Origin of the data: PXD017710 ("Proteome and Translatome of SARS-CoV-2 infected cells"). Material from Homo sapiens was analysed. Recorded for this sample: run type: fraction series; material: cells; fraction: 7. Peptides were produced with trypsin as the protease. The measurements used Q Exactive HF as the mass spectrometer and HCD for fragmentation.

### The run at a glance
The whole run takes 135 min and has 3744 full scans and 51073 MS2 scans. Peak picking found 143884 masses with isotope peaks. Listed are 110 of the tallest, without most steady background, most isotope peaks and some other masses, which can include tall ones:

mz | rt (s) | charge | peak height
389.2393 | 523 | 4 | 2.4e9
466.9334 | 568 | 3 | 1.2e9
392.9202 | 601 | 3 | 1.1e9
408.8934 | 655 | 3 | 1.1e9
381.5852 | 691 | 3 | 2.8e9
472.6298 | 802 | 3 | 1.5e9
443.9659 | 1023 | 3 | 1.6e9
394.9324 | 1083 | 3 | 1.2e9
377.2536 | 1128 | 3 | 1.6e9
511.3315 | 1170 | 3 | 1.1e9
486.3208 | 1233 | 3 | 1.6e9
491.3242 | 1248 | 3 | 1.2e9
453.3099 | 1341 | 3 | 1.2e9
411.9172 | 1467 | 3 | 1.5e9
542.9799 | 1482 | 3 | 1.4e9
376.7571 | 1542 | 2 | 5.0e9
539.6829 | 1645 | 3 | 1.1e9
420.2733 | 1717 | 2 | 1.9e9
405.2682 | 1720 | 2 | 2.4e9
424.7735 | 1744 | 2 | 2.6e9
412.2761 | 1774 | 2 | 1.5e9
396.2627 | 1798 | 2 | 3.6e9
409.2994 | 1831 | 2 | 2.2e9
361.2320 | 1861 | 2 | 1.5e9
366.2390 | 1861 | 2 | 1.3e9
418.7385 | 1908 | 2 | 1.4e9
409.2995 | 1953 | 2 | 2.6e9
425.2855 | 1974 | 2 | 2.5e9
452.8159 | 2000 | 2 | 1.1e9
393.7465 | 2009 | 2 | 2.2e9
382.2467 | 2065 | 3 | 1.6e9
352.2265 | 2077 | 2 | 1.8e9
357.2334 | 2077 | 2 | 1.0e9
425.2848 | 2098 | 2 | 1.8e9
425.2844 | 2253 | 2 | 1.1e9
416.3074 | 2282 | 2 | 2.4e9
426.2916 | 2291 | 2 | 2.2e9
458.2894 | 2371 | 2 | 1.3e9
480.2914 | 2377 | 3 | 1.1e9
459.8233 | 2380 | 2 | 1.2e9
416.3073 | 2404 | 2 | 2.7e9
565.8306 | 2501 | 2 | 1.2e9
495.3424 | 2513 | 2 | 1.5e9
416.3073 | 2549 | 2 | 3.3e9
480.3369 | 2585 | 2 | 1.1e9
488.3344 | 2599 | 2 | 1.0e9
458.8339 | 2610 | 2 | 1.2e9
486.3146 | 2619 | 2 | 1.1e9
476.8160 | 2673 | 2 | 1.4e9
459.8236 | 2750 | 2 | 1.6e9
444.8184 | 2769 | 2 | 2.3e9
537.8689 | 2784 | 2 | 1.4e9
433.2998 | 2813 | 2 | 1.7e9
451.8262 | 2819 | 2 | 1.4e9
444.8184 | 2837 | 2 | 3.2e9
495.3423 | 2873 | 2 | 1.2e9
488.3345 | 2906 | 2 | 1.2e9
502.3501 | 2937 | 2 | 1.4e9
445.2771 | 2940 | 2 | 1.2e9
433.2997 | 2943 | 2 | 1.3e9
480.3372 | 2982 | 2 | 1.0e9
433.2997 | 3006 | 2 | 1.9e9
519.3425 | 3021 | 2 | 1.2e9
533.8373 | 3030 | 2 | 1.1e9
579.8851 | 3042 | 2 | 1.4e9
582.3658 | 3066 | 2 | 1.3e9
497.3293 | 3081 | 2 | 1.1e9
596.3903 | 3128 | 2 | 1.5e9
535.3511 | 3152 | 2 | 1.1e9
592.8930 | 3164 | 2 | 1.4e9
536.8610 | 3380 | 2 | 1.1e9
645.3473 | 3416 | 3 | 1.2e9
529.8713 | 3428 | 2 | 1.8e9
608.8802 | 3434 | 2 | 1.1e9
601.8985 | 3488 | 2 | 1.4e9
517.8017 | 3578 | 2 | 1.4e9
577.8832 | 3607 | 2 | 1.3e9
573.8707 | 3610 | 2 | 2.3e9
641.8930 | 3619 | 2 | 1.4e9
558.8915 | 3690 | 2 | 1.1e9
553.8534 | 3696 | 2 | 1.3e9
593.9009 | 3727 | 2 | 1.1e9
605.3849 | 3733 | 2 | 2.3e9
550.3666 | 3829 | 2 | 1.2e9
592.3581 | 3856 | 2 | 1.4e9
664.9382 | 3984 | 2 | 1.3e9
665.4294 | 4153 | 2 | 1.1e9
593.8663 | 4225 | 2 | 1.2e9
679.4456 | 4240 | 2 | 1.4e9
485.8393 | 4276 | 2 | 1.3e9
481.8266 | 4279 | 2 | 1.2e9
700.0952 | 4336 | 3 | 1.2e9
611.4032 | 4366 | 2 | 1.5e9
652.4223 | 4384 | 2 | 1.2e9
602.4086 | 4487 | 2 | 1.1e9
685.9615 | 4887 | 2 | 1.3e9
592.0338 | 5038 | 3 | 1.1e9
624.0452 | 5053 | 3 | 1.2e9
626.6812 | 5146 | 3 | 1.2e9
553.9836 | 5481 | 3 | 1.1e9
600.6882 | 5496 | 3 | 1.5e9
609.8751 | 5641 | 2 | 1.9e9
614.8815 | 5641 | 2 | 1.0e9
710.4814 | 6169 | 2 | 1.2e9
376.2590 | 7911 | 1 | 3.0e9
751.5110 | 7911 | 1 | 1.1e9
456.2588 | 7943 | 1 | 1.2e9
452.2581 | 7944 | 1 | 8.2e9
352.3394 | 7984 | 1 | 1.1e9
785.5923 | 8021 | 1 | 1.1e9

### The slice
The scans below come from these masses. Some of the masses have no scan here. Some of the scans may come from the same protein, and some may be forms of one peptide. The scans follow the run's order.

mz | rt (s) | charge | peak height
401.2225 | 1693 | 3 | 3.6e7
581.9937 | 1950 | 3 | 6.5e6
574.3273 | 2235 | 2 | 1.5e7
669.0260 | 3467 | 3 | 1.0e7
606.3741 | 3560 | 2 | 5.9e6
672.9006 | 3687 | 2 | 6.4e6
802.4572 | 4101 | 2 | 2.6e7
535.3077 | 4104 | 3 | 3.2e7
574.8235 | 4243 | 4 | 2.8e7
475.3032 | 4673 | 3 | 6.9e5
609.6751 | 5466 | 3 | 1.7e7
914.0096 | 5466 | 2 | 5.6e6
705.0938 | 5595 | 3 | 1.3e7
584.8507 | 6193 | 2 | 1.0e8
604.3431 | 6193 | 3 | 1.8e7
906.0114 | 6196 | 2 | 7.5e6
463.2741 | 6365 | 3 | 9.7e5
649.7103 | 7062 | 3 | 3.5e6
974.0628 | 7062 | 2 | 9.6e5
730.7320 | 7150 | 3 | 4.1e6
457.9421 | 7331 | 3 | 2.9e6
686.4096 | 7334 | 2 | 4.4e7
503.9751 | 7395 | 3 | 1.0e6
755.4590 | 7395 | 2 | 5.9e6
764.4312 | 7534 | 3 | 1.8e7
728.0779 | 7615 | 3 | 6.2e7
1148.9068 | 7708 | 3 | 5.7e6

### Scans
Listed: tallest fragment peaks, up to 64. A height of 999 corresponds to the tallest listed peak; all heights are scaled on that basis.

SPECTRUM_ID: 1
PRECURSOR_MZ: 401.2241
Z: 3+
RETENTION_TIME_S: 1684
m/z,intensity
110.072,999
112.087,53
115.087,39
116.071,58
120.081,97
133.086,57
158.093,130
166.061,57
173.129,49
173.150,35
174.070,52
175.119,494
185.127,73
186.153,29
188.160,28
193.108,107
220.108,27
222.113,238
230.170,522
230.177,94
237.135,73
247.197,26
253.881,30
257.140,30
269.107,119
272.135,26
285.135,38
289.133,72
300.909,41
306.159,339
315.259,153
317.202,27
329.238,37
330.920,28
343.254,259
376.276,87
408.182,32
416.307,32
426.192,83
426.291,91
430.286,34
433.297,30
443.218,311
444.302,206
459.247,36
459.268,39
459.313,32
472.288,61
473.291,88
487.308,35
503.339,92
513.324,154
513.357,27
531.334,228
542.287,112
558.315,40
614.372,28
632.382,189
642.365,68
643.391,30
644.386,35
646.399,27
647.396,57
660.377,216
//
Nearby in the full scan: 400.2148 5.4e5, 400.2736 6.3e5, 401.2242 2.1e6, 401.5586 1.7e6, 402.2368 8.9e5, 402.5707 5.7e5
Assignment: [TMT6plex]-LTSEVHMR (0.99)
Peak labels: imm. H = 110.072 | imm. R-NH3 = 112.087 | y1-NH3+ = 158.093 | y1+ = 175.119 | y3++ = 222.113 | cleaved tag = 230.170 | int(VH) = 237.135 | int(HM) = 269.107 | y2-NH3+ = 289.133 | y2+ = 306.159 | a1+ = 315.259 | b1+ = 343.254 | a2+ = 416.307 | y3-NH3+ = 426.192 | b2-H2O+ = 426.291 | y3+ = 443.218 | b2+ = 444.302 | a3+ = 503.339 | b3-H2O+ = 513.324 | b3+ = 531.334 | y4+ = 542.287 | a4+ = 632.382 | b4-H2O+ = 642.365 | b4+ = 660.377

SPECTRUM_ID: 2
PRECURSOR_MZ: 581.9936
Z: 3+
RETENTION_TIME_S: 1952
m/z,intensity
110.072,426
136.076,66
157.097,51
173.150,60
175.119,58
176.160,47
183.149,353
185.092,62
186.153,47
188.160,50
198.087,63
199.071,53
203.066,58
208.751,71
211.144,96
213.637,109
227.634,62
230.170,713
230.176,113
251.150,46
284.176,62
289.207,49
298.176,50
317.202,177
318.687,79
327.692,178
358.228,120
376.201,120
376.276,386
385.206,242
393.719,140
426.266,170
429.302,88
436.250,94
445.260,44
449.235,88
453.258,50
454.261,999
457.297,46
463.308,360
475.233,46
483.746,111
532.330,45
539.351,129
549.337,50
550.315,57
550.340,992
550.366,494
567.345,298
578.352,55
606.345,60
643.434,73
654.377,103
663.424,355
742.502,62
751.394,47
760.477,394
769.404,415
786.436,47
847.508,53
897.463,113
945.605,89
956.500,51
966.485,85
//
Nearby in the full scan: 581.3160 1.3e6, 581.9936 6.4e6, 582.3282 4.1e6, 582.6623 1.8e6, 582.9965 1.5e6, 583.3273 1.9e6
Assignment: [TMT6plex]-SHISDQSPLSSK[TMT6plex] (0.99)
Peak labels: imm. H = 110.072 | int(SP-CO) = 157.097 | int(PL-CO) = 183.149 | int(SP) = 185.092 | int(SD) = 203.066 | int(PL) = 211.144 | b2++ = 227.634 | cleaved tag = 230.170 | int(HI) = 251.150 | b3++ = 284.176 | a1+ = 289.207 | int(SPL) = 298.176 | b1+ = 317.202 | b4-H2O++ = 318.687 | b4++ = 327.692 | b5-H2O++ = 376.201 | y1+ = 376.276 | b5++ = 385.206 | a2+ = 426.266 | b2-H2O+ = 436.250 | b6++ = 449.235 | b2+ = 454.261 | y2+ = 463.308 | b7-H2O++ = 483.746 | y3-H2O+ = 532.330 | a3+ = 539.351 | b3-H2O+ = 549.337 | y3+ = 550.340 | b3+ = 567.345 | b4+ = 654.377 | y4+ = 663.424 | b5-H2O+ = 751.394 | y5+ = 760.477 | b5+ = 769.404 | y6+ = 847.508 | b6+ = 897.463 | b7-H2O+ = 966.485

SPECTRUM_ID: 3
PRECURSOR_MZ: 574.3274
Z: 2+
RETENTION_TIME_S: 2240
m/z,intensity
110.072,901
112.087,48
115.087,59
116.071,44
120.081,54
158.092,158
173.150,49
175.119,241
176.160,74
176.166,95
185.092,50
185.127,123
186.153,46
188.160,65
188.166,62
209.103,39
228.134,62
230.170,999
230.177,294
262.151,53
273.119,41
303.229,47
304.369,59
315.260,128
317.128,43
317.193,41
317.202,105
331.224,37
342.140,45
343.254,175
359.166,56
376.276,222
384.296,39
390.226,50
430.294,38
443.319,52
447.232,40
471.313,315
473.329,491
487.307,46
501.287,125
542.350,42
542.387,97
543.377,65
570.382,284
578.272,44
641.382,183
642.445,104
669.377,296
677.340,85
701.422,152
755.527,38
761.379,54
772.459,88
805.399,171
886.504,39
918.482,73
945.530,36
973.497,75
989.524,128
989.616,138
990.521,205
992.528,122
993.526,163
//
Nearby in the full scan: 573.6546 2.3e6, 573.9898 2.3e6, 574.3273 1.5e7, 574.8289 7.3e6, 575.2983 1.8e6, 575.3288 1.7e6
Assignment: [TMT6plex]-LQVMANSR (0.99)
Peak labels: imm. R-NH3 = 112.087 | y1-NH3+ = 158.092 | y1+ = 175.119 | cleaved tag = 230.170 | y2+ = 262.151 | int(ANS) = 273.119 | a1+ = 315.260 | int(MAN) = 317.128 | b1+ = 343.254 | y3-NH3+ = 359.166 | a2+ = 443.319 | y4+ = 447.232 | b2+ = 471.313 | a3+ = 542.387 | b3+ = 570.382 | y5+ = 578.272 | y6+ = 677.340 | b4+ = 701.422 | b5+ = 772.459 | y7+ = 805.399 | b6+ = 886.504

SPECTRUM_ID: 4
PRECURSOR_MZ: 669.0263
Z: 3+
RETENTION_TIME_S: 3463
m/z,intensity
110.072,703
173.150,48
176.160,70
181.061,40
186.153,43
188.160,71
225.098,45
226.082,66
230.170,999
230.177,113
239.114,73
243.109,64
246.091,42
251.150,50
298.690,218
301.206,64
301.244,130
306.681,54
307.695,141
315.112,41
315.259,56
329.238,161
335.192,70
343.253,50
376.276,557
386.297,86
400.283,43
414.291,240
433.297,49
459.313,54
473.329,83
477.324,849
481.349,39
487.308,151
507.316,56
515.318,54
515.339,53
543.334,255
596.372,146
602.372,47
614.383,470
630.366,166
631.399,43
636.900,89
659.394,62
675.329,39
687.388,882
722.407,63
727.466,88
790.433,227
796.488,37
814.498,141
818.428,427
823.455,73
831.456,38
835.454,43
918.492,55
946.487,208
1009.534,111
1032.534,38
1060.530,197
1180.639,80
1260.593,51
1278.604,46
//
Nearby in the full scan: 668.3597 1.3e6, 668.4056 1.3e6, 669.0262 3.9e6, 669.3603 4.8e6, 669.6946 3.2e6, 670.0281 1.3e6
Assignment: no reliable match

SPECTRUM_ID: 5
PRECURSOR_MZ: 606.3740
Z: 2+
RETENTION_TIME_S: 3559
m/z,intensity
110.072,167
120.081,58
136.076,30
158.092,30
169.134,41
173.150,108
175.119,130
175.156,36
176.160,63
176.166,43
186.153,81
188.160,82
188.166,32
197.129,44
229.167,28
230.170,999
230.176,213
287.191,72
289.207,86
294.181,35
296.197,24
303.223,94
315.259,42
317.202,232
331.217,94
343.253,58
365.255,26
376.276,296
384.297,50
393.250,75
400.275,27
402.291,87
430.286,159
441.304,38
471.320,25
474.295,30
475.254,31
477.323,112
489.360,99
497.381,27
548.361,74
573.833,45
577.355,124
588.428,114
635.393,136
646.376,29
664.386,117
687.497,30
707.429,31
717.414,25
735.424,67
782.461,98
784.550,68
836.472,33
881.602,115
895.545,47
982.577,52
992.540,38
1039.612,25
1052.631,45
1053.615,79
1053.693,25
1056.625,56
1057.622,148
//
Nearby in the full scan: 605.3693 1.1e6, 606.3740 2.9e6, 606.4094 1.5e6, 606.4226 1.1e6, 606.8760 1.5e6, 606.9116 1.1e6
Assignment: [TMT6plex]-SLFSATK[TMT6plex] (0.99)
Peak labels: imm. F = 120.081 | cleaved tag = 230.170 | a1+ = 289.207 | b1+ = 317.202 | y1+ = 376.276 | a2+ = 402.291 | b2+ = 430.286 | y2+ = 477.323 | y3+ = 548.361 | b3+ = 577.355 | y4+ = 635.393 | b4-H2O+ = 646.376 | b4+ = 664.386 | a5+ = 707.429 | b5-H2O+ = 717.414 | b5+ = 735.424 | y5+ = 782.461 | b6+ = 836.472 | y6+ = 895.545

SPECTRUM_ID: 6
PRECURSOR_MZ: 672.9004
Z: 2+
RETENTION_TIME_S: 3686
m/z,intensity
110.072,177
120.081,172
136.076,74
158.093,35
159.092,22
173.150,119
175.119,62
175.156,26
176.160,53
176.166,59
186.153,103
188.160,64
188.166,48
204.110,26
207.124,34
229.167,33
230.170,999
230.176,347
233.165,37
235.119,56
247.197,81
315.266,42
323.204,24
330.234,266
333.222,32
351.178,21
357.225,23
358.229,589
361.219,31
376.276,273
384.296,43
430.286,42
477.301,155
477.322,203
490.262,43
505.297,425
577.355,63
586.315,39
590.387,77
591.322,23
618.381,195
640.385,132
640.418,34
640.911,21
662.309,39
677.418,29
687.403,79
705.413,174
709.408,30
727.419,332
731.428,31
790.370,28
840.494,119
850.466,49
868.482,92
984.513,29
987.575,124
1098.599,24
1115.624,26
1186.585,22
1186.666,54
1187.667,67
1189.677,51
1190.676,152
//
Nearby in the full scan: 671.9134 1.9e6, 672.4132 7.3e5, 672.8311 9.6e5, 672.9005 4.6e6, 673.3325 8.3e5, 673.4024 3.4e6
Assignment: [TMT6plex]-QFISYTK[TMT6plex] (0.99)
Peak labels: imm. F = 120.081 | imm. Y = 136.076 | cleaved tag = 230.170 | a1+ = 330.234 | b1+ = 358.229 | y1+ = 376.276 | a2+ = 477.301 | y2+ = 477.322 | b2+ = 505.297 | a3+ = 590.387 | b3+ = 618.381 | y3+ = 640.385 | a4+ = 677.418 | b4-H2O+ = 687.403 | b4+ = 705.413 | y4-H2O+ = 709.408 | y4+ = 727.419 | b5-H2O+ = 850.466 | b5+ = 868.482 | y6+ = 987.575

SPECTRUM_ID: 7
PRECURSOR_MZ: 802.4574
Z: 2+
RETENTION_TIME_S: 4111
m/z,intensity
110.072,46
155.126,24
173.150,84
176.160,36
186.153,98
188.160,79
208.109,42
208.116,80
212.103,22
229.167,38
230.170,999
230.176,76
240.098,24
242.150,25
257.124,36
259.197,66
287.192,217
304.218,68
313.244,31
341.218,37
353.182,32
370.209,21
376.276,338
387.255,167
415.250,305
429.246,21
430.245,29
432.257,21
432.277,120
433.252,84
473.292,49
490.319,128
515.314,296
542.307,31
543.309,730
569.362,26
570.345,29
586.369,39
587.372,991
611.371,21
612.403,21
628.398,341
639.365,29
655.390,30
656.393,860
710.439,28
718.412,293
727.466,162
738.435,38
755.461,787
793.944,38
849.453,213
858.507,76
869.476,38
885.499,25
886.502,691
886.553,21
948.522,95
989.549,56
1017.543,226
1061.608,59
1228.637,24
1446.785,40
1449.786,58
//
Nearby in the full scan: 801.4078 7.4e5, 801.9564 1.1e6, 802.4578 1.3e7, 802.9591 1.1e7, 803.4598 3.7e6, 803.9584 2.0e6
Assignment: [TMT6plex]-GQQLVMMPNK[TMT6plex] (0.99)
Peak labels: int(PN) = 212.103 | cleaved tag = 230.170 | int(QL) = 242.150 | int(QQ) = 257.124 | a1+ = 259.197 | b1+ = 287.192 | int(QLV) = 341.218 | int(QQL) = 370.209 | y1+ = 376.276 | a2+ = 387.255 | b2+ = 415.250 | y2-NH3+ = 473.292 | y2+ = 490.319 | a3+ = 515.314 | b3+ = 543.309 | y3-H2O+ = 569.362 | y3-NH3+ = 570.345 | y3+ = 587.372 | a4+ = 628.398 | b4-NH3+ = 639.365 | b4+ = 656.393 | y4+ = 718.412 | a5+ = 727.466 | b5-NH3+ = 738.435 | b5+ = 755.461 | precursor-NH3++ = 793.944 | y5+ = 849.453 | a6+ = 858.507 | b6-NH3+ = 869.476 | b6+ = 886.502 | y6+ = 948.522 | a7+ = 989.549 | b7+ = 1017.543 | y7+ = 1061.608 | b9+ = 1228.637

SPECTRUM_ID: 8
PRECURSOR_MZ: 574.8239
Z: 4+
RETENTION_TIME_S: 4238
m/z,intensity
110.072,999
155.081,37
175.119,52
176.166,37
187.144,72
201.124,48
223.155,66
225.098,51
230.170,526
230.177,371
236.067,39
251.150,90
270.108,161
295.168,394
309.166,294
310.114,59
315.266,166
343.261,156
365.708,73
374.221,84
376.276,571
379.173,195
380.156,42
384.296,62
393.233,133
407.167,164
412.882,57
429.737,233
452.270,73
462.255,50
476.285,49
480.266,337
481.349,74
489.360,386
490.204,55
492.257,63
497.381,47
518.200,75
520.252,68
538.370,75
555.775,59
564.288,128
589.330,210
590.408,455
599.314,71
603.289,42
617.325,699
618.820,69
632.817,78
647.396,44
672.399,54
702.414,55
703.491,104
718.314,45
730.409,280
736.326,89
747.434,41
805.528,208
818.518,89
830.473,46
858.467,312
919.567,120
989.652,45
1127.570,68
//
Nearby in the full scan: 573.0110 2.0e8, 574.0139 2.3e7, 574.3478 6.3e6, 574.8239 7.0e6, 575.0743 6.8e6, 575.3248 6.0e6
Assignment: [TMT6plex]-YSHLQPGDHLTDITLK[TMT6plex] (0.99)
Peak labels: imm. H = 110.072 | int(PG) = 155.081 | int(HL-CO) = 223.155 | int(SH) = 225.098 | cleaved tag = 230.170 | int(HL) = 251.150 | int(PGD) = 270.108 | b3++ = 309.166 | int(GDH) = 310.114 | b4++ = 365.708 | y1+ = 376.276 | b1+ = 393.233 | int(PGDH) = 407.167 | b5++ = 429.737 | a2+ = 452.270 | b2-H2O+ = 462.255 | b2+ = 480.266 | y2+ = 489.360 | int(PGDHL) = 520.252 | b8-NH3++ = 555.775 | b8++ = 564.288 | a3+ = 589.330 | y3+ = 590.408 | b3-H2O+ = 599.314 | b3+ = 617.325 | b9++ = 632.817 | a4+ = 702.414 | y4+ = 703.491 | b4+ = 730.409 | y5+ = 818.518 | a5+ = 830.473 | b5+ = 858.467 | y6+ = 919.567 | b8+ = 1127.570

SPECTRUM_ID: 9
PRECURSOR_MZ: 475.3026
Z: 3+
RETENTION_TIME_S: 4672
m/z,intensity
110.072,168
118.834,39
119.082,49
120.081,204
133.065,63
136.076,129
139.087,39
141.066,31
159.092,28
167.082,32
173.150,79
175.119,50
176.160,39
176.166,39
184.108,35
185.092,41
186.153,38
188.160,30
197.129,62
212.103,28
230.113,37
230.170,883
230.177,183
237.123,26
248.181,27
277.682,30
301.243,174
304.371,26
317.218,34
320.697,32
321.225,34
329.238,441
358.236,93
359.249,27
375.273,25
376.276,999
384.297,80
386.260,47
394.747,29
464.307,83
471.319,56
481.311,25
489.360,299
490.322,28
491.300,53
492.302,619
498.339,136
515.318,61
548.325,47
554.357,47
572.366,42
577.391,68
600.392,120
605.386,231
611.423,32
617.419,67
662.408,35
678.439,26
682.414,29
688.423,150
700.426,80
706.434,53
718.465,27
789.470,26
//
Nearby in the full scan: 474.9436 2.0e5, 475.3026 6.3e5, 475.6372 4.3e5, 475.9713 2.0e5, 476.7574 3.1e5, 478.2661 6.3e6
Assignment: [TMT6plex]-VYLTTQLK[TMT6plex] (0.99)
Peak labels: imm. Y = 136.076 | int(TQ-H2O) = 212.103 | int(TQ) = 230.113 | cleaved tag = 230.170 | a1+ = 301.243 | b1+ = 329.238 | y1-NH3+ = 359.249 | y1+ = 376.276 | a2+ = 464.307 | y2+ = 489.360 | b2+ = 492.302 | a3+ = 577.391 | y3-NH3+ = 600.392 | b3+ = 605.386 | y3+ = 617.419 | a4+ = 678.439 | b4-H2O+ = 688.423 | b4+ = 706.434 | y4+ = 718.465 | b5-H2O+ = 789.470

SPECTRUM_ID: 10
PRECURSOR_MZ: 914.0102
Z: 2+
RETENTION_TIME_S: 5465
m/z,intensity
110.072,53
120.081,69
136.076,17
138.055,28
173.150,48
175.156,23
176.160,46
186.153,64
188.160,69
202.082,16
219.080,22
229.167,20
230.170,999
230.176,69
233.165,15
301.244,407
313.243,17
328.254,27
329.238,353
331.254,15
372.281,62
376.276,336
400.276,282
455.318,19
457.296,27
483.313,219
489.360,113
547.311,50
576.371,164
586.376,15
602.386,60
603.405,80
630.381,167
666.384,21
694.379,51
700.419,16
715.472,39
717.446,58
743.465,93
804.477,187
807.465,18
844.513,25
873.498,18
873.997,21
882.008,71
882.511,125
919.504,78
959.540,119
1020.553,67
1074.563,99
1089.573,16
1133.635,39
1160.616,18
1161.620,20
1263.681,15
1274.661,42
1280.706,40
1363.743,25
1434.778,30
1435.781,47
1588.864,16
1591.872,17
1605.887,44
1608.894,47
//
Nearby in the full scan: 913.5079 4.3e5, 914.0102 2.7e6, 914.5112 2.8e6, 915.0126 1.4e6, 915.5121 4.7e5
Assignment: [TMT6plex]-VAM[Oxidation]FLTDSNNIK[TMT6plex] (0.99)
Peak labels: imm. F = 120.081 | int(SN) = 202.082 | int(AM[Oxidation]) = 219.080 | cleaved tag = 230.170 | a1+ = 301.244 | b1+ = 329.238 | a2+ = 372.281 | y1+ = 376.276 | b2+ = 400.276 | b3-CH4SO+ = 483.313 | y2+ = 489.360 | b3+ = 547.311 | y3-NH3+ = 586.376 | y3+ = 603.405 | b4-CH4SO+ = 630.381 | a4+ = 666.384 | b4+ = 694.379 | y4-NH3+ = 700.419 | y4+ = 717.446 | b5-CH4SO+ = 743.465 | y5+ = 804.477 | b5+ = 807.465 | b6-CH4SO+ = 844.513 | precursor-CH4SO++ = 882.008 | precursor-CH4SO++ 13C = 882.511 | y6+ = 919.504 | b7-CH4SO+ = 959.540 | y7+ = 1020.553 | y8+ = 1133.635 | b9-CH4SO+ = 1160.616 | b9-CH4SO+ 13C = 1161.620 | y9-NH3+ = 1263.681 | b10-CH4SO+ = 1274.661 | y9+ = 1280.706 | y10-CH4SO+ = 1363.743 | y11-CH4SO+ = 1434.778 | y11-CH4SO+ 13C = 1435.781

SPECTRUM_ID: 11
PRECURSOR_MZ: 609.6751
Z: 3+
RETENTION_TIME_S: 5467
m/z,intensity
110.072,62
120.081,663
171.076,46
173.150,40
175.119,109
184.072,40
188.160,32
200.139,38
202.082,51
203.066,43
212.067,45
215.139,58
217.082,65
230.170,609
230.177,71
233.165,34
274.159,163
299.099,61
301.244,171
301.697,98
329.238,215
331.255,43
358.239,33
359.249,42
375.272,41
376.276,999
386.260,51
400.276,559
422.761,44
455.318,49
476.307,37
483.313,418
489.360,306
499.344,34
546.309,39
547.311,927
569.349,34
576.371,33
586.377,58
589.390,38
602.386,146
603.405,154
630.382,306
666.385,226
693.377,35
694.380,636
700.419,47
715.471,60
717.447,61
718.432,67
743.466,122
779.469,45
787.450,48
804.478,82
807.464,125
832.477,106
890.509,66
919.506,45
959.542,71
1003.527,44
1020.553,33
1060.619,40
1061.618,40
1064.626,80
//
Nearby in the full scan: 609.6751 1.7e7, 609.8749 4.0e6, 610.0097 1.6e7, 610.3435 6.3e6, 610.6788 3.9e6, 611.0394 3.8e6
The same neutral mass as scan 10, in a different charge state and at about the same time. The peaks in common include scan 10's b5+, y1+, y2+, y3+, y4+, y5+, y6+ and y7+.
Assignment: [TMT6plex]-VAM[Oxidation]FLTDSNNIK[TMT6plex] (0.99)
Peak labels: imm. F = 120.081 | int(SN-H2O) = 184.072 | int(SN) = 202.082 | int(DS) = 203.066 | int(LT) = 215.139 | int(TD) = 217.082 | cleaved tag = 230.170 | a1+ = 301.244 | b1+ = 329.238 | y1-NH3+ = 359.249 | y1+ = 376.276 | b2+ = 400.276 | b3-CH4SO+ = 483.313 | y2+ = 489.360 | b3+ = 547.311 | y3-NH3+ = 586.377 | y3+ = 603.405 | b4-CH4SO+ = 630.382 | a4+ = 666.385 | b4+ = 694.380 | y4-NH3+ = 700.419 | y4+ = 717.447 | b5-CH4SO+ = 743.466 | a5+ = 779.469 | y5-NH3+ = 787.450 | y5+ = 804.478 | b5+ = 807.464 | b6-H2O+ = 890.509 | y6+ = 919.506 | b7-CH4SO+ = 959.542 | y7-NH3+ = 1003.527 | y7+ = 1020.553

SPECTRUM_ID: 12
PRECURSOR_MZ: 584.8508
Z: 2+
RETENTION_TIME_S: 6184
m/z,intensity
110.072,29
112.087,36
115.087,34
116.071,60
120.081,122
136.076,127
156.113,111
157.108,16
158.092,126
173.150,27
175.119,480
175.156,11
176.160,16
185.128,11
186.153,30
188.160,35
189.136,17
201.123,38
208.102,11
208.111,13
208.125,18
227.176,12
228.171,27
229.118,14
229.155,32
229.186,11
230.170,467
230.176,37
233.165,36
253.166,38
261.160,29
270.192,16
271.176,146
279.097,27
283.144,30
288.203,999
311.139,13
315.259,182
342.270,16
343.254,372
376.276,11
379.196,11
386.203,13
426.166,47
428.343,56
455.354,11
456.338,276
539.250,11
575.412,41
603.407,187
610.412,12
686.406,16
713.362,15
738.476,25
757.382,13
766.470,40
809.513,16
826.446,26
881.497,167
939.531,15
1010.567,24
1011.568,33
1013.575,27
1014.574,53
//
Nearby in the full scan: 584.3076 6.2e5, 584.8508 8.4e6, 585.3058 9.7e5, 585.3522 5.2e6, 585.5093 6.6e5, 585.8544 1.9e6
Assignment: [TMT6plex]-LIFYDLR (0.95)
Peak labels: imm. R-NH3 = 112.087 | imm. F = 120.081 | imm. Y = 136.076 | y1-H2O+ = 157.108 | y1-NH3+ = 158.092 | y1+ = 175.119 | int(DL-CO) = 201.123 | int(DL) = 229.118 | cleaved tag = 230.170 | int(IF-CO) = 233.165 | int(IF) = 261.160 | y2-H2O+ = 270.192 | y2-NH3+ = 271.176 | int(YD) = 279.097 | int(FY-CO) = 283.144 | y2+ = 288.203 | int(FY) = 311.139 | a1+ = 315.259 | b1+ = 343.254 | y3-NH3+ = 386.203 | int(FYD) = 426.166 | a2+ = 428.343 | b2+ = 456.338 | int(IFYD) = 539.250 | a3+ = 575.412 | b3+ = 603.407 | y5+ = 713.362 | a4+ = 738.476 | b4+ = 766.470 | y6+ = 826.446 | b5+ = 881.497

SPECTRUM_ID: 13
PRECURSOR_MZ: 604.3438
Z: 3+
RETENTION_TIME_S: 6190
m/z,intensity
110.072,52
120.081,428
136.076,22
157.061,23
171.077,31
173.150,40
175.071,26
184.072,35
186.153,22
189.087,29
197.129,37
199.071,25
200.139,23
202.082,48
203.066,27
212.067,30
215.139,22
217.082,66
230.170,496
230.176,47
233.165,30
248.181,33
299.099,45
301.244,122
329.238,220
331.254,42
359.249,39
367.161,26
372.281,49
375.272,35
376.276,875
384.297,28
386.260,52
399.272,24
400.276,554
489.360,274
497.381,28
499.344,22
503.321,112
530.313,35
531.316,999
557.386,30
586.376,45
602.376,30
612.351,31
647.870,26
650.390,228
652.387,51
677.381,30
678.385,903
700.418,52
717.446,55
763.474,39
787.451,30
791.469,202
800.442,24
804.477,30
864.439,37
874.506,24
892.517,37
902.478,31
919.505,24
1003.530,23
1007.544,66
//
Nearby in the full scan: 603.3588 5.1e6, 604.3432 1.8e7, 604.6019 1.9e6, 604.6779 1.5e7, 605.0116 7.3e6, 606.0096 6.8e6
Compared with scan 11, the neutral mass is about 15.99 Da lighter. Recurring here: scan 11's b1+, b2+, y1+, y2+, y4+, y5+ and y6+. Moved by the same mass: scan 11's b3+ to 531.316, b4+ to 678.385, b5+ to 791.469.
Assignment: [TMT6plex]-VAMFLTDSNNIK[TMT6plex] (0.99)
Peak labels: imm. F = 120.081 | int(DS-CO) = 175.071 | int(SN-H2O) = 184.072 | int(TD-CO) = 189.087 | int(LT-H2O) = 197.129 | int(TD-H2O) = 199.071 | int(SN) = 202.082 | int(DS) = 203.066 | int(LT) = 215.139 | int(TD) = 217.082 | cleaved tag = 230.170 | a1+ = 301.244 | b1+ = 329.238 | y1-NH3+ = 359.249 | a2+ = 372.281 | y1+ = 376.276 | b2+ = 400.276 | y2+ = 489.360 | a3+ = 503.321 | b3+ = 531.316 | y3-NH3+ = 586.376 | a4+ = 650.390 | b4+ = 678.385 | y4-NH3+ = 700.418 | y4+ = 717.446 | a5+ = 763.474 | y5-NH3+ = 787.451 | b5+ = 791.469 | y5+ = 804.477 | b6-H2O+ = 874.506 | b6+ = 892.517 | y6-NH3+ = 902.478 | y6+ = 919.505 | y7-NH3+ = 1003.530 | b7+ = 1007.544

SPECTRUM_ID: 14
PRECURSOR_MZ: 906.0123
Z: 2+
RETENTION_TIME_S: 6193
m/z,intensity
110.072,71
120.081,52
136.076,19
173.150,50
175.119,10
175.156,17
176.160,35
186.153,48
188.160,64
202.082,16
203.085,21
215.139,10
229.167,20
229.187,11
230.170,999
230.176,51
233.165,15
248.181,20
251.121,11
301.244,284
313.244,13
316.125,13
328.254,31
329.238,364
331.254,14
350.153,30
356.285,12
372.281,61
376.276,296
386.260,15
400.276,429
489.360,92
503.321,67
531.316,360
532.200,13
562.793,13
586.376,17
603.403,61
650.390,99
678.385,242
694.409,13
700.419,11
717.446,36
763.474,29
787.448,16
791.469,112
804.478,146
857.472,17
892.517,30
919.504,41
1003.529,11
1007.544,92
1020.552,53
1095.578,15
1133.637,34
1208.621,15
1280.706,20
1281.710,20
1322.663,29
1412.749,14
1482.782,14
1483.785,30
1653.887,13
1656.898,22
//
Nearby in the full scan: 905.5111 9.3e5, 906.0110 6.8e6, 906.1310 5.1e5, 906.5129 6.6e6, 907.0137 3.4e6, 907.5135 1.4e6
The same neutral mass as scan 13, at another charge and at about the same time. Shared peaks include scan 13's b5+, b6+, b7+, y1+, y2+, y4+, y5+ and y6+.
Assignment: [TMT6plex]-VAMFLTDSNNIK[TMT6plex] (0.99)
Peak labels: imm. F = 120.081 | int(SN) = 202.082 | int(AM) = 203.085 | int(LT) = 215.139 | cleaved tag = 230.170 | a1+ = 301.244 | int(SNN) = 316.125 | b1+ = 329.238 | int(AMF) = 350.153 | a2+ = 372.281 | y1+ = 376.276 | b2+ = 400.276 | y2+ = 489.360 | a3+ = 503.321 | b3+ = 531.316 | y3-NH3+ = 586.376 | y3+ = 603.403 | a4+ = 650.390 | b4+ = 678.385 | y4-NH3+ = 700.419 | y4+ = 717.446 | a5+ = 763.474 | y5-NH3+ = 787.448 | b5+ = 791.469 | y5+ = 804.478 | b6+ = 892.517 | y6+ = 919.504 | y7-NH3+ = 1003.529 | b7+ = 1007.544 | y7+ = 1020.552 | y8+ = 1133.637 | b9+ = 1208.621 | y9+ = 1280.706 | y9+ 13C = 1281.710 | b10+ = 1322.663 | y11+ = 1482.782

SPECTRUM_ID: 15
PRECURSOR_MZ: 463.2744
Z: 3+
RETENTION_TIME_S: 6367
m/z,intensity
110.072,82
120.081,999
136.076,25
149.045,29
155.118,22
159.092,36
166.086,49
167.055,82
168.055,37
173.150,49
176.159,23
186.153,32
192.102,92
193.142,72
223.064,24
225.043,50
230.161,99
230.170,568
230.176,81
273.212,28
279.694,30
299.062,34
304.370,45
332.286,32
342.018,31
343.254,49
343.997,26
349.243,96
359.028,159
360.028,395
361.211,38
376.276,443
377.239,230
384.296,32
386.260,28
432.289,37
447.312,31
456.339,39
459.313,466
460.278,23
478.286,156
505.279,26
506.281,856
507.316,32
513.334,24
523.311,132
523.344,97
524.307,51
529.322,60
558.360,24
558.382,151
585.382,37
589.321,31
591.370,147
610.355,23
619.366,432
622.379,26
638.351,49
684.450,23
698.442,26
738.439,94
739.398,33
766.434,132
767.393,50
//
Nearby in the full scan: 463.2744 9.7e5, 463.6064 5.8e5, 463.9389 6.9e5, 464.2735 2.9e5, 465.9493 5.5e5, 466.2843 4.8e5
Assignment: [TMT6plex]-FELFVM[Oxidation]K[TMT6plex] (0.99)
Peak labels: imm. F = 120.081 | cleaved tag = 230.170 | a1+ = 349.243 | y1+ = 376.276 | b1+ = 377.239 | y2-CH4SO+ = 459.313 | a2+ = 478.286 | b2+ = 506.281 | y2+ = 523.311 | y3-CH4SO+ = 558.382 | a3+ = 591.370 | b3+ = 619.366 | y3+ = 622.379 | a4+ = 738.439 | b4+ = 766.434

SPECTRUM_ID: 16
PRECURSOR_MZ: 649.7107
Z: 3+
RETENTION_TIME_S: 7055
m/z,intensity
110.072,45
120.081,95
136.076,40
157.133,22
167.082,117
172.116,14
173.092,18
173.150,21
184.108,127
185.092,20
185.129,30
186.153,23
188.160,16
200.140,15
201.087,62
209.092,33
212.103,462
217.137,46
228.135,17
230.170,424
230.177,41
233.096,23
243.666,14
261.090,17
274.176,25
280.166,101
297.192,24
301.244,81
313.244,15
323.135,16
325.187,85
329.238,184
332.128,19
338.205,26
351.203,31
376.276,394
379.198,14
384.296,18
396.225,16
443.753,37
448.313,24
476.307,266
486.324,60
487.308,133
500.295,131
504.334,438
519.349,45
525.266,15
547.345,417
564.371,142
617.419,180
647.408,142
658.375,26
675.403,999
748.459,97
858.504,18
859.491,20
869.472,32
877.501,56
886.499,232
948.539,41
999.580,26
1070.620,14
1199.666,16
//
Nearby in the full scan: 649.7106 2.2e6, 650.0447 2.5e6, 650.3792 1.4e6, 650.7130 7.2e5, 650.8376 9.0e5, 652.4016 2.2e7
Assignment: [TMT6plex]-VFAQPNLAEMIQK[TMT6plex] (0.99)
Peak labels: imm. F = 120.081 | int(LA-CO) = 157.133 | int(AE-CO) = 173.092 | int(PN-CO) = 184.108 | int(LA) = 185.129 | int(NL-CO) = 200.140 | int(AE) = 201.087 | int(PN) = 212.103 | int(NL) = 228.135 | cleaved tag = 230.170 | int(EM-CO) = 233.096 | int(EM) = 261.090 | a1+ = 301.244 | int(PNL) = 325.187 | b1+ = 329.238 | int(AEM) = 332.128 | y1+ = 376.276 | int(PNLA) = 396.225 | a2+ = 448.313 | b2+ = 476.307 | y2-H2O+ = 486.324 | y2-NH3+ = 487.308 | y2+ = 504.334 | a3+ = 519.349 | int(PNLAE) = 525.266 | b3+ = 547.345 | y3+ = 617.419 | a4+ = 647.408 | b4-NH3+ = 658.375 | b4+ = 675.403 | y4+ = 748.459 | a6+ = 858.504 | y5-H2O+ = 859.491 | b6-NH3+ = 869.472 | y5+ = 877.501 | b6+ = 886.499 | y6+ = 948.539 | b7+ = 999.580 | b8+ = 1070.620 | b9+ = 1199.666

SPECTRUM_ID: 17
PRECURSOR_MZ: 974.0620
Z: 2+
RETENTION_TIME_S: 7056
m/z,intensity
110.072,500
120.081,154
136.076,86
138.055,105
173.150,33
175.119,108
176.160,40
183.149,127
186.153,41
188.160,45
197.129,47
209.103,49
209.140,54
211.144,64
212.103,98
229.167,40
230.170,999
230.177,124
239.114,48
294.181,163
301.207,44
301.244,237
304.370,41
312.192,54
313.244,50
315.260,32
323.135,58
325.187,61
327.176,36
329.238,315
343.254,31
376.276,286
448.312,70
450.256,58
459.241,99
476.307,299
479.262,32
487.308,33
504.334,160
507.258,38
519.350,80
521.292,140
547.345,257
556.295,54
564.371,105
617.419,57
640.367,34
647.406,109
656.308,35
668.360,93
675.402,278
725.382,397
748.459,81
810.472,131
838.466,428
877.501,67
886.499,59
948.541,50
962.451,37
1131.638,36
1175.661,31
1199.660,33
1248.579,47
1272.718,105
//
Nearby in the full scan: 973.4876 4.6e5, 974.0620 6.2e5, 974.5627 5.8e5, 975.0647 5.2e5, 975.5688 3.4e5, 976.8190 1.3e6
Same neutral mass as scan 16, at another charge and at about the same time. Shared peaks include that scan's b6+, b9+, y1+, y2+, y3+, y4+, y5+ and y6+.
Assignment: [TMT6plex]-VFAQPNLAEMIQK[TMT6plex] (0.99)
Peak labels: imm. F = 120.081 | cleaved tag = 230.170 | a1+ = 301.244 | int(PNL) = 325.187 | b1+ = 329.238 | y1+ = 376.276 | a2+ = 448.312 | b2+ = 476.307 | y2-NH3+ = 487.308 | y2+ = 504.334 | a3+ = 519.350 | b3+ = 547.345 | y3+ = 617.419 | a4+ = 647.406 | int(PNLAEM) = 656.308 | b4+ = 675.402 | y4+ = 748.459 | y5+ = 877.501 | b6+ = 886.499 | y6+ = 948.541 | y8+ = 1175.661 | b9+ = 1199.660 | y9+ = 1272.718

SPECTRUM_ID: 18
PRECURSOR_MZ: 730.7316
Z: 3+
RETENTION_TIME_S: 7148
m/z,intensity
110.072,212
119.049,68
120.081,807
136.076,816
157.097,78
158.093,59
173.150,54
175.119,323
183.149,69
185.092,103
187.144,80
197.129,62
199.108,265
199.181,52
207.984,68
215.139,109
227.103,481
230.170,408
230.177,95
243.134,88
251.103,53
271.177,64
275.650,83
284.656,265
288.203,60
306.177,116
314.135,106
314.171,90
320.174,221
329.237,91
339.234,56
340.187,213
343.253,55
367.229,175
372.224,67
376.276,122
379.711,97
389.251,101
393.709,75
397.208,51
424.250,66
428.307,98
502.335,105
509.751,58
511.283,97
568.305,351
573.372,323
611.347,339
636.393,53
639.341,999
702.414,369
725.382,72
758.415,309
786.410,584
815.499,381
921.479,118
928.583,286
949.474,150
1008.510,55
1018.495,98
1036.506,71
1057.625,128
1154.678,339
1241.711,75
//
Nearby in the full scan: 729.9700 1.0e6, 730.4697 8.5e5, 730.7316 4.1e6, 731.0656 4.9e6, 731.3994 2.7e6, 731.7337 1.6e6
Assignment: [TMT6plex]-HGSGAFYSPELLEALTLR (0.99)
Peak labels: imm. H = 110.072 | imm. F = 120.081 | imm. Y = 136.076 | int(SP-CO) = 157.097 | y1-NH3+ = 158.093 | y1+ = 175.119 | int(SP) = 185.092 | int(LT-CO) = 187.144 | int(LT-H2O) = 197.129 | int(PE-CO) = 199.108 | int(LT) = 215.139 | int(PE) = 227.103 | cleaved tag = 230.170 | int(EL) = 243.134 | int(YS) = 251.103 | y2-NH3+ = 271.177 | b4-H2O++ = 275.650 | b4++ = 284.656 | y2+ = 288.203 | int(SPE) = 314.135 | int(LEA) = 314.171 | b5++ = 320.174 | a1+ = 339.234 | int(PEL) = 340.187 | b1+ = 367.229 | y3-NH3+ = 372.224 | y3+ = 389.251 | b6++ = 393.709 | b2+ = 424.250 | y4+ = 502.335 | b8-H2O++ = 509.751 | b3+ = 511.283 | b4+ = 568.305 | y5+ = 573.372 | a5+ = 611.347 | b5+ = 639.341 | y6+ = 702.414 | a6+ = 758.415 | b6+ = 786.410 | y7+ = 815.499 | a7+ = 921.479 | y8+ = 928.583 | b7+ = 949.474 | a8+ = 1008.510 | b8-H2O+ = 1018.495 | b8+ = 1036.506 | y9+ = 1057.625 | y10+ = 1154.678 | y11+ = 1241.711

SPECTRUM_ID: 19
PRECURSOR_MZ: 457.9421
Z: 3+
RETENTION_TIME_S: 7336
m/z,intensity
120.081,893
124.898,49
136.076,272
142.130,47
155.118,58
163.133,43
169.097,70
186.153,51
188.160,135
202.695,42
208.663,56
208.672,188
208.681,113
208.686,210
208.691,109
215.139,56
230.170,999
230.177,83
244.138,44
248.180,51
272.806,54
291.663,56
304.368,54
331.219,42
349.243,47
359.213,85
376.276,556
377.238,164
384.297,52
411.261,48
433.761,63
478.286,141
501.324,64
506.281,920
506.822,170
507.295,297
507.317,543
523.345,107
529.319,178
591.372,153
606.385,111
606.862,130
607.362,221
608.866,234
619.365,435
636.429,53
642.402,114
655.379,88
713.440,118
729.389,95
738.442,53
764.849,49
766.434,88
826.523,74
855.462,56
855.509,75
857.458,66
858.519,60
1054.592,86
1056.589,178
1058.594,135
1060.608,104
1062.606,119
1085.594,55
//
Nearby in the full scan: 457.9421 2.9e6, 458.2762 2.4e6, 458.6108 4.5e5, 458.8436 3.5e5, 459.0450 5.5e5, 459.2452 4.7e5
Against scan 15, this peptide measures about 16.00 Da lighter. Shared peaks include scan 15's b1+, b2+, b3+, b4+ and y1+. Shifted by that mass: scan 15's y2+ to 507.317, y3+ to 606.385.
Assignment: [TMT6plex]-FELFVMK[TMT6plex] (0.99)
Peak labels: imm. F = 120.081 | cleaved tag = 230.170 | a1+ = 349.243 | y1+ = 376.276 | b1+ = 377.238 | a2+ = 478.286 | b2+ = 506.281 | y2+ = 507.317 | a3+ = 591.372 | y3+ = 606.385 | b3+ = 619.365 | a4+ = 738.442 | b4+ = 766.434

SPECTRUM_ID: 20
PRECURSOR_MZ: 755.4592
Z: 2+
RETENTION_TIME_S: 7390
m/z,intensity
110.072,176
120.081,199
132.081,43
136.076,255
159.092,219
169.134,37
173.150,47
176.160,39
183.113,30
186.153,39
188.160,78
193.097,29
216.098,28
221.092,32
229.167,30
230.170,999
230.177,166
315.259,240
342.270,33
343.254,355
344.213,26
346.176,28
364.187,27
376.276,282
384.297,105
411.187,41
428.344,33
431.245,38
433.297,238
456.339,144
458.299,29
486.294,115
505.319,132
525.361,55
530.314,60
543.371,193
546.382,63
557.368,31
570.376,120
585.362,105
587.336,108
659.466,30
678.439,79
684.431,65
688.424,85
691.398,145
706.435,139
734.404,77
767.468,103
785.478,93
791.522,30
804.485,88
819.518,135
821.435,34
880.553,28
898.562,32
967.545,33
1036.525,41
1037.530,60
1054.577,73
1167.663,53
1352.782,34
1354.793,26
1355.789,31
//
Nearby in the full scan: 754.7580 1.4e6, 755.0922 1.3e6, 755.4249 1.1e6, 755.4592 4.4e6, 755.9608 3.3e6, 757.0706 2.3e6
Assignment: [TMT6plex]-IISYLWEK[TMT6plex] (0.99)
Peak labels: imm. Y = 136.076 | imm. W = 159.092 | cleaved tag = 230.170 | a1+ = 315.259 | b1+ = 343.254 | int(ISY-H2O) = 346.176 | int(ISY) = 364.187 | y1+ = 376.276 | a2+ = 428.344 | b2+ = 456.339 | y2+ = 505.319 | b3-H2O+ = 525.361 | b3+ = 543.371 | a4+ = 678.439 | b4-H2O+ = 688.424 | y3+ = 691.398 | b4+ = 706.435 | a5+ = 791.522 | y4+ = 804.485 | b5+ = 819.518 | y5+ = 967.545 | y6+ = 1054.577 | y7+ = 1167.663
Probably mixed in: [TMT6plex]-NSVGFSSQLYGYALLGK[TMT6plex] (3+, m/z 754.76): b2+ = 431.245 | y2+ = 433.297 | b3+ = 530.314 | y3+ = 546.382 | b4+ = 587.336 | y4+ = 659.466 | b5+ = 734.404 | b6+ = 821.435 | b8+ = 1036.525 | y10+ = 1354.793

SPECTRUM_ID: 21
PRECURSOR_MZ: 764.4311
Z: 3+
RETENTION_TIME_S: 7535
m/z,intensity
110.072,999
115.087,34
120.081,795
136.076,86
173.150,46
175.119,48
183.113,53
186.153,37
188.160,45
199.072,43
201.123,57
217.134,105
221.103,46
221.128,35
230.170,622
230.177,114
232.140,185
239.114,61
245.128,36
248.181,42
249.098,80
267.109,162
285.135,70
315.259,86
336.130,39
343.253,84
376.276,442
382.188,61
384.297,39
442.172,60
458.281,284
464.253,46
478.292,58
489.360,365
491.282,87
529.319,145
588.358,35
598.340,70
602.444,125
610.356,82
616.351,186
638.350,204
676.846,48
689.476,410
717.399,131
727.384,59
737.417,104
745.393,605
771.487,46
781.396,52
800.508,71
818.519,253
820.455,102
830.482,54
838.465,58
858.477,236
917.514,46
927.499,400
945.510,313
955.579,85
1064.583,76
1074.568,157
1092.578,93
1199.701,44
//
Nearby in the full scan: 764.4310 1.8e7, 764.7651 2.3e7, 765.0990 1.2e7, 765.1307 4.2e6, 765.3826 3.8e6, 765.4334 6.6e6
Assignment: [TMT6plex]-IDASELSFPFHESILK[TMT6plex] (0.99)
Peak labels: imm. H = 110.072 | imm. F = 120.081 | int(LS-H2O) = 183.113 | int(LS) = 201.123 | int(FP-CO) = 217.134 | cleaved tag = 230.170 | int(HE-CO) = 239.114 | int(FP) = 245.128 | int(HE-H2O) = 249.098 | int(HE) = 267.109 | int(FH) = 285.135 | a1+ = 315.259 | b1+ = 343.253 | y1+ = 376.276 | int(PFH) = 382.188 | b2+ = 458.281 | y6++ = 478.292 | y2+ = 489.360 | b3+ = 529.319 | a4+ = 588.358 | b4-H2O+ = 598.340 | y3+ = 602.444 | b4+ = 616.351 | y4+ = 689.476 | y10++ = 717.399 | b5-H2O+ = 727.384 | b5+ = 745.393 | y5-H2O+ = 800.508 | y5+ = 818.519 | a6+ = 830.482 | y12++ = 838.465 | b6+ = 858.477 | a7+ = 917.514 | b7-H2O+ = 927.499 | b7+ = 945.510 | y6+ = 955.579 | a8+ = 1064.583 | b8-H2O+ = 1074.568 | b8+ = 1092.578 | y8+ = 1199.701

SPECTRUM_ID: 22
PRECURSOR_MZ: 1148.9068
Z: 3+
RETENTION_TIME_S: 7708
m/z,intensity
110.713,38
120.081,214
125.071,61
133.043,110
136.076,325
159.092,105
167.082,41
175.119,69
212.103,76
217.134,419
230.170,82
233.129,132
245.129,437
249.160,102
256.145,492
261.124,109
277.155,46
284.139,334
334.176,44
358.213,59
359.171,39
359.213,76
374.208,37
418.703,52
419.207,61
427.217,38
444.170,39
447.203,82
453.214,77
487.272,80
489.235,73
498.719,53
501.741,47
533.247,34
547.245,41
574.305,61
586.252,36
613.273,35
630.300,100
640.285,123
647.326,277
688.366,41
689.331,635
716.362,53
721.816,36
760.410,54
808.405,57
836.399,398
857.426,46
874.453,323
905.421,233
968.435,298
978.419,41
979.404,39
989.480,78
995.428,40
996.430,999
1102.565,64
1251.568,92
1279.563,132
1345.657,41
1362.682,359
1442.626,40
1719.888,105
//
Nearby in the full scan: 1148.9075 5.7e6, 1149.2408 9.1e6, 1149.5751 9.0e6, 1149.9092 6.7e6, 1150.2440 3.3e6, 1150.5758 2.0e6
Assignment: [TMT6plex]-EQSDFC[Carbamidomethyl]PWYIGLPFIPYLDNLPNFNR (0.99)
Peak labels: imm. F = 120.081 | imm. C(cam) = 133.043 | imm. Y = 136.076 | imm. W = 159.092 | y1+ = 175.119 | int(PN) = 212.103 | int(PF-CO) = 217.134 | cleaved tag = 230.170 | int(PY-CO) = 233.129 | int(PF) = 245.129 | int(YI-CO) = 249.160 | int(PW-CO) = 256.145 | int(PY) = 261.124 | int(YI) = 277.155 | int(PW) = 284.139 | int(YIG) = 334.176 | int(LPF) = 358.213 | int(PNF) = 359.171 | b1+ = 359.213 | int(IPY) = 374.208 | y3-NH3+ = 419.207 | int(C[Carbamidomethyl]PW) = 444.170 | int(PWY) = 447.203 | b2+ = 487.272 | int(PYLD) = 489.235 | y4-NH3+ = 533.247 | b3+ = 574.305 | y5-NH3+ = 630.300 | y5+ = 647.326 | b4+ = 689.331 | int(PYLDNL) = 716.362 | y6+ = 760.410 | a5+ = 808.405 | b5+ = 836.399 | y7-NH3+ = 857.426 | y7+ = 874.453 | a6+ = 968.435 | b6-H2O+ = 978.419 | b6-NH3+ = 979.404 | y8+ = 989.480 | b6+ = 996.430 | y9+ = 1102.565 | a8+ = 1251.568 | b8+ = 1279.563 | y11-NH3+ = 1345.657 | y11+ = 1362.682 | b9+ = 1442.626 | y14+ = 1719.888

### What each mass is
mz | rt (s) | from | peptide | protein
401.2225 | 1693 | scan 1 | [TMT6plex]-LTSEVHMR | TRAPPC8
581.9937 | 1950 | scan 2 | [TMT6plex]-SHISDQSPLSSK[TMT6plex] | TMPO
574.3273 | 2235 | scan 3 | [TMT6plex]-LQVMANSR | KARS1
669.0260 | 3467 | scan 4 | no label | -
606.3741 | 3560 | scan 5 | [TMT6plex]-SLFSATK[TMT6plex] | TRAPPC8
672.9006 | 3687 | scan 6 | [TMT6plex]-QFISYTK[TMT6plex] | KTI12
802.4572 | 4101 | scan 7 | [TMT6plex]-GQQLVMMPNK[TMT6plex] | GSPT1 (or a close relative)
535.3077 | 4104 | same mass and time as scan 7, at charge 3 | [TMT6plex]-GQQLVMMPNK[TMT6plex] | GSPT1 (or a close relative)
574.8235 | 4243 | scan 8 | [TMT6plex]-YSHLQPGDHLTDITLK[TMT6plex] | KARS1
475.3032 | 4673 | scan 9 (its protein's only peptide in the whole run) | [TMT6plex]-VYLTTQLK[TMT6plex] | TTF2 (rests on one peptide)
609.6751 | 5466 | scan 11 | [TMT6plex]-VAM[Oxidation]FLTDSNNIK[TMT6plex] | KARS1
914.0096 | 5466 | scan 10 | [TMT6plex]-VAM[Oxidation]FLTDSNNIK[TMT6plex] | KARS1
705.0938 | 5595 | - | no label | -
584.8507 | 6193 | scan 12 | [TMT6plex]-LIFYDLR | KARS1 (or a close relative)
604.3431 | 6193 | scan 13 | [TMT6plex]-VAMFLTDSNNIK[TMT6plex] | KARS1
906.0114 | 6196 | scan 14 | [TMT6plex]-VAMFLTDSNNIK[TMT6plex] | KARS1
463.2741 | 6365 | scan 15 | [TMT6plex]-FELFVM[Oxidation]K[TMT6plex] | KARS1
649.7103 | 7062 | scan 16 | [TMT6plex]-VFAQPNLAEMIQK[TMT6plex] | SMPD4
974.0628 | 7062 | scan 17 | [TMT6plex]-VFAQPNLAEMIQK[TMT6plex] | SMPD4
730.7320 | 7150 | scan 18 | [TMT6plex]-HGSGAFYSPELLEALTLR | KTI12
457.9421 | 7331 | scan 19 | [TMT6plex]-FELFVMK[TMT6plex] | KARS1
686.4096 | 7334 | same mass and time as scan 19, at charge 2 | [TMT6plex]-FELFVMK[TMT6plex] | KARS1
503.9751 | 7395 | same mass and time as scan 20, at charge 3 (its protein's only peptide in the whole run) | [TMT6plex]-IISYLWEK[TMT6plex] | KIAA0319L (rests on one peptide)
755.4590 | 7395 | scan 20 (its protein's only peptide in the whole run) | [TMT6plex]-IISYLWEK[TMT6plex] | KIAA0319L (rests on one peptide)
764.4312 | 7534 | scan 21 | [TMT6plex]-IDASELSFPFHESILK[TMT6plex] | TMPO
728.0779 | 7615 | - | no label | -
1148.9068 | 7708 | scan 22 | [TMT6plex]-EQSDFC[Carbamidomethyl]PWYIGLPFIPYLDNLPNFNR | GSPT1

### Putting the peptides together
- Scans 1 and 5: 2 peptides of Trafficking protein particle complex subunit 8 (TRAPPC8, Q9Y2L5). These scans cover residues 49-56 and 384-390 of its 1435 residues.
- Scans 2 and 21: 2 peptides of Lamina-associated polypeptide 2, isoform alpha (TMPO, P42166). These scans cover residues 345-356 and 485-500 of its 694 residues.
- Scans 3, 8, 10, 11, 12, 13, 14, 15 and 19: 5 peptides of Lysine--tRNA ligase (KARS1, Q15046). These scans cover residues 112-127, 142-148, 154-161, 486-492 and 554-565 of its 597 residues. 1 of the peptides could also come from a close relative.
- Scans 6 and 18: 2 peptides of Protein KTI12 homolog (KTI12, Q96EK9). These scans cover residues 198-215 and 324-330 of its 354 residues.
- Scans 7 and 22: 2 peptides of Eukaryotic peptide chain release factor GTP-binding subunit ERF3A (GSPT1, P15170). These scans cover residues 271-296 and 329-338 of its 499 residues. 1 of the peptides could also come from a close relative.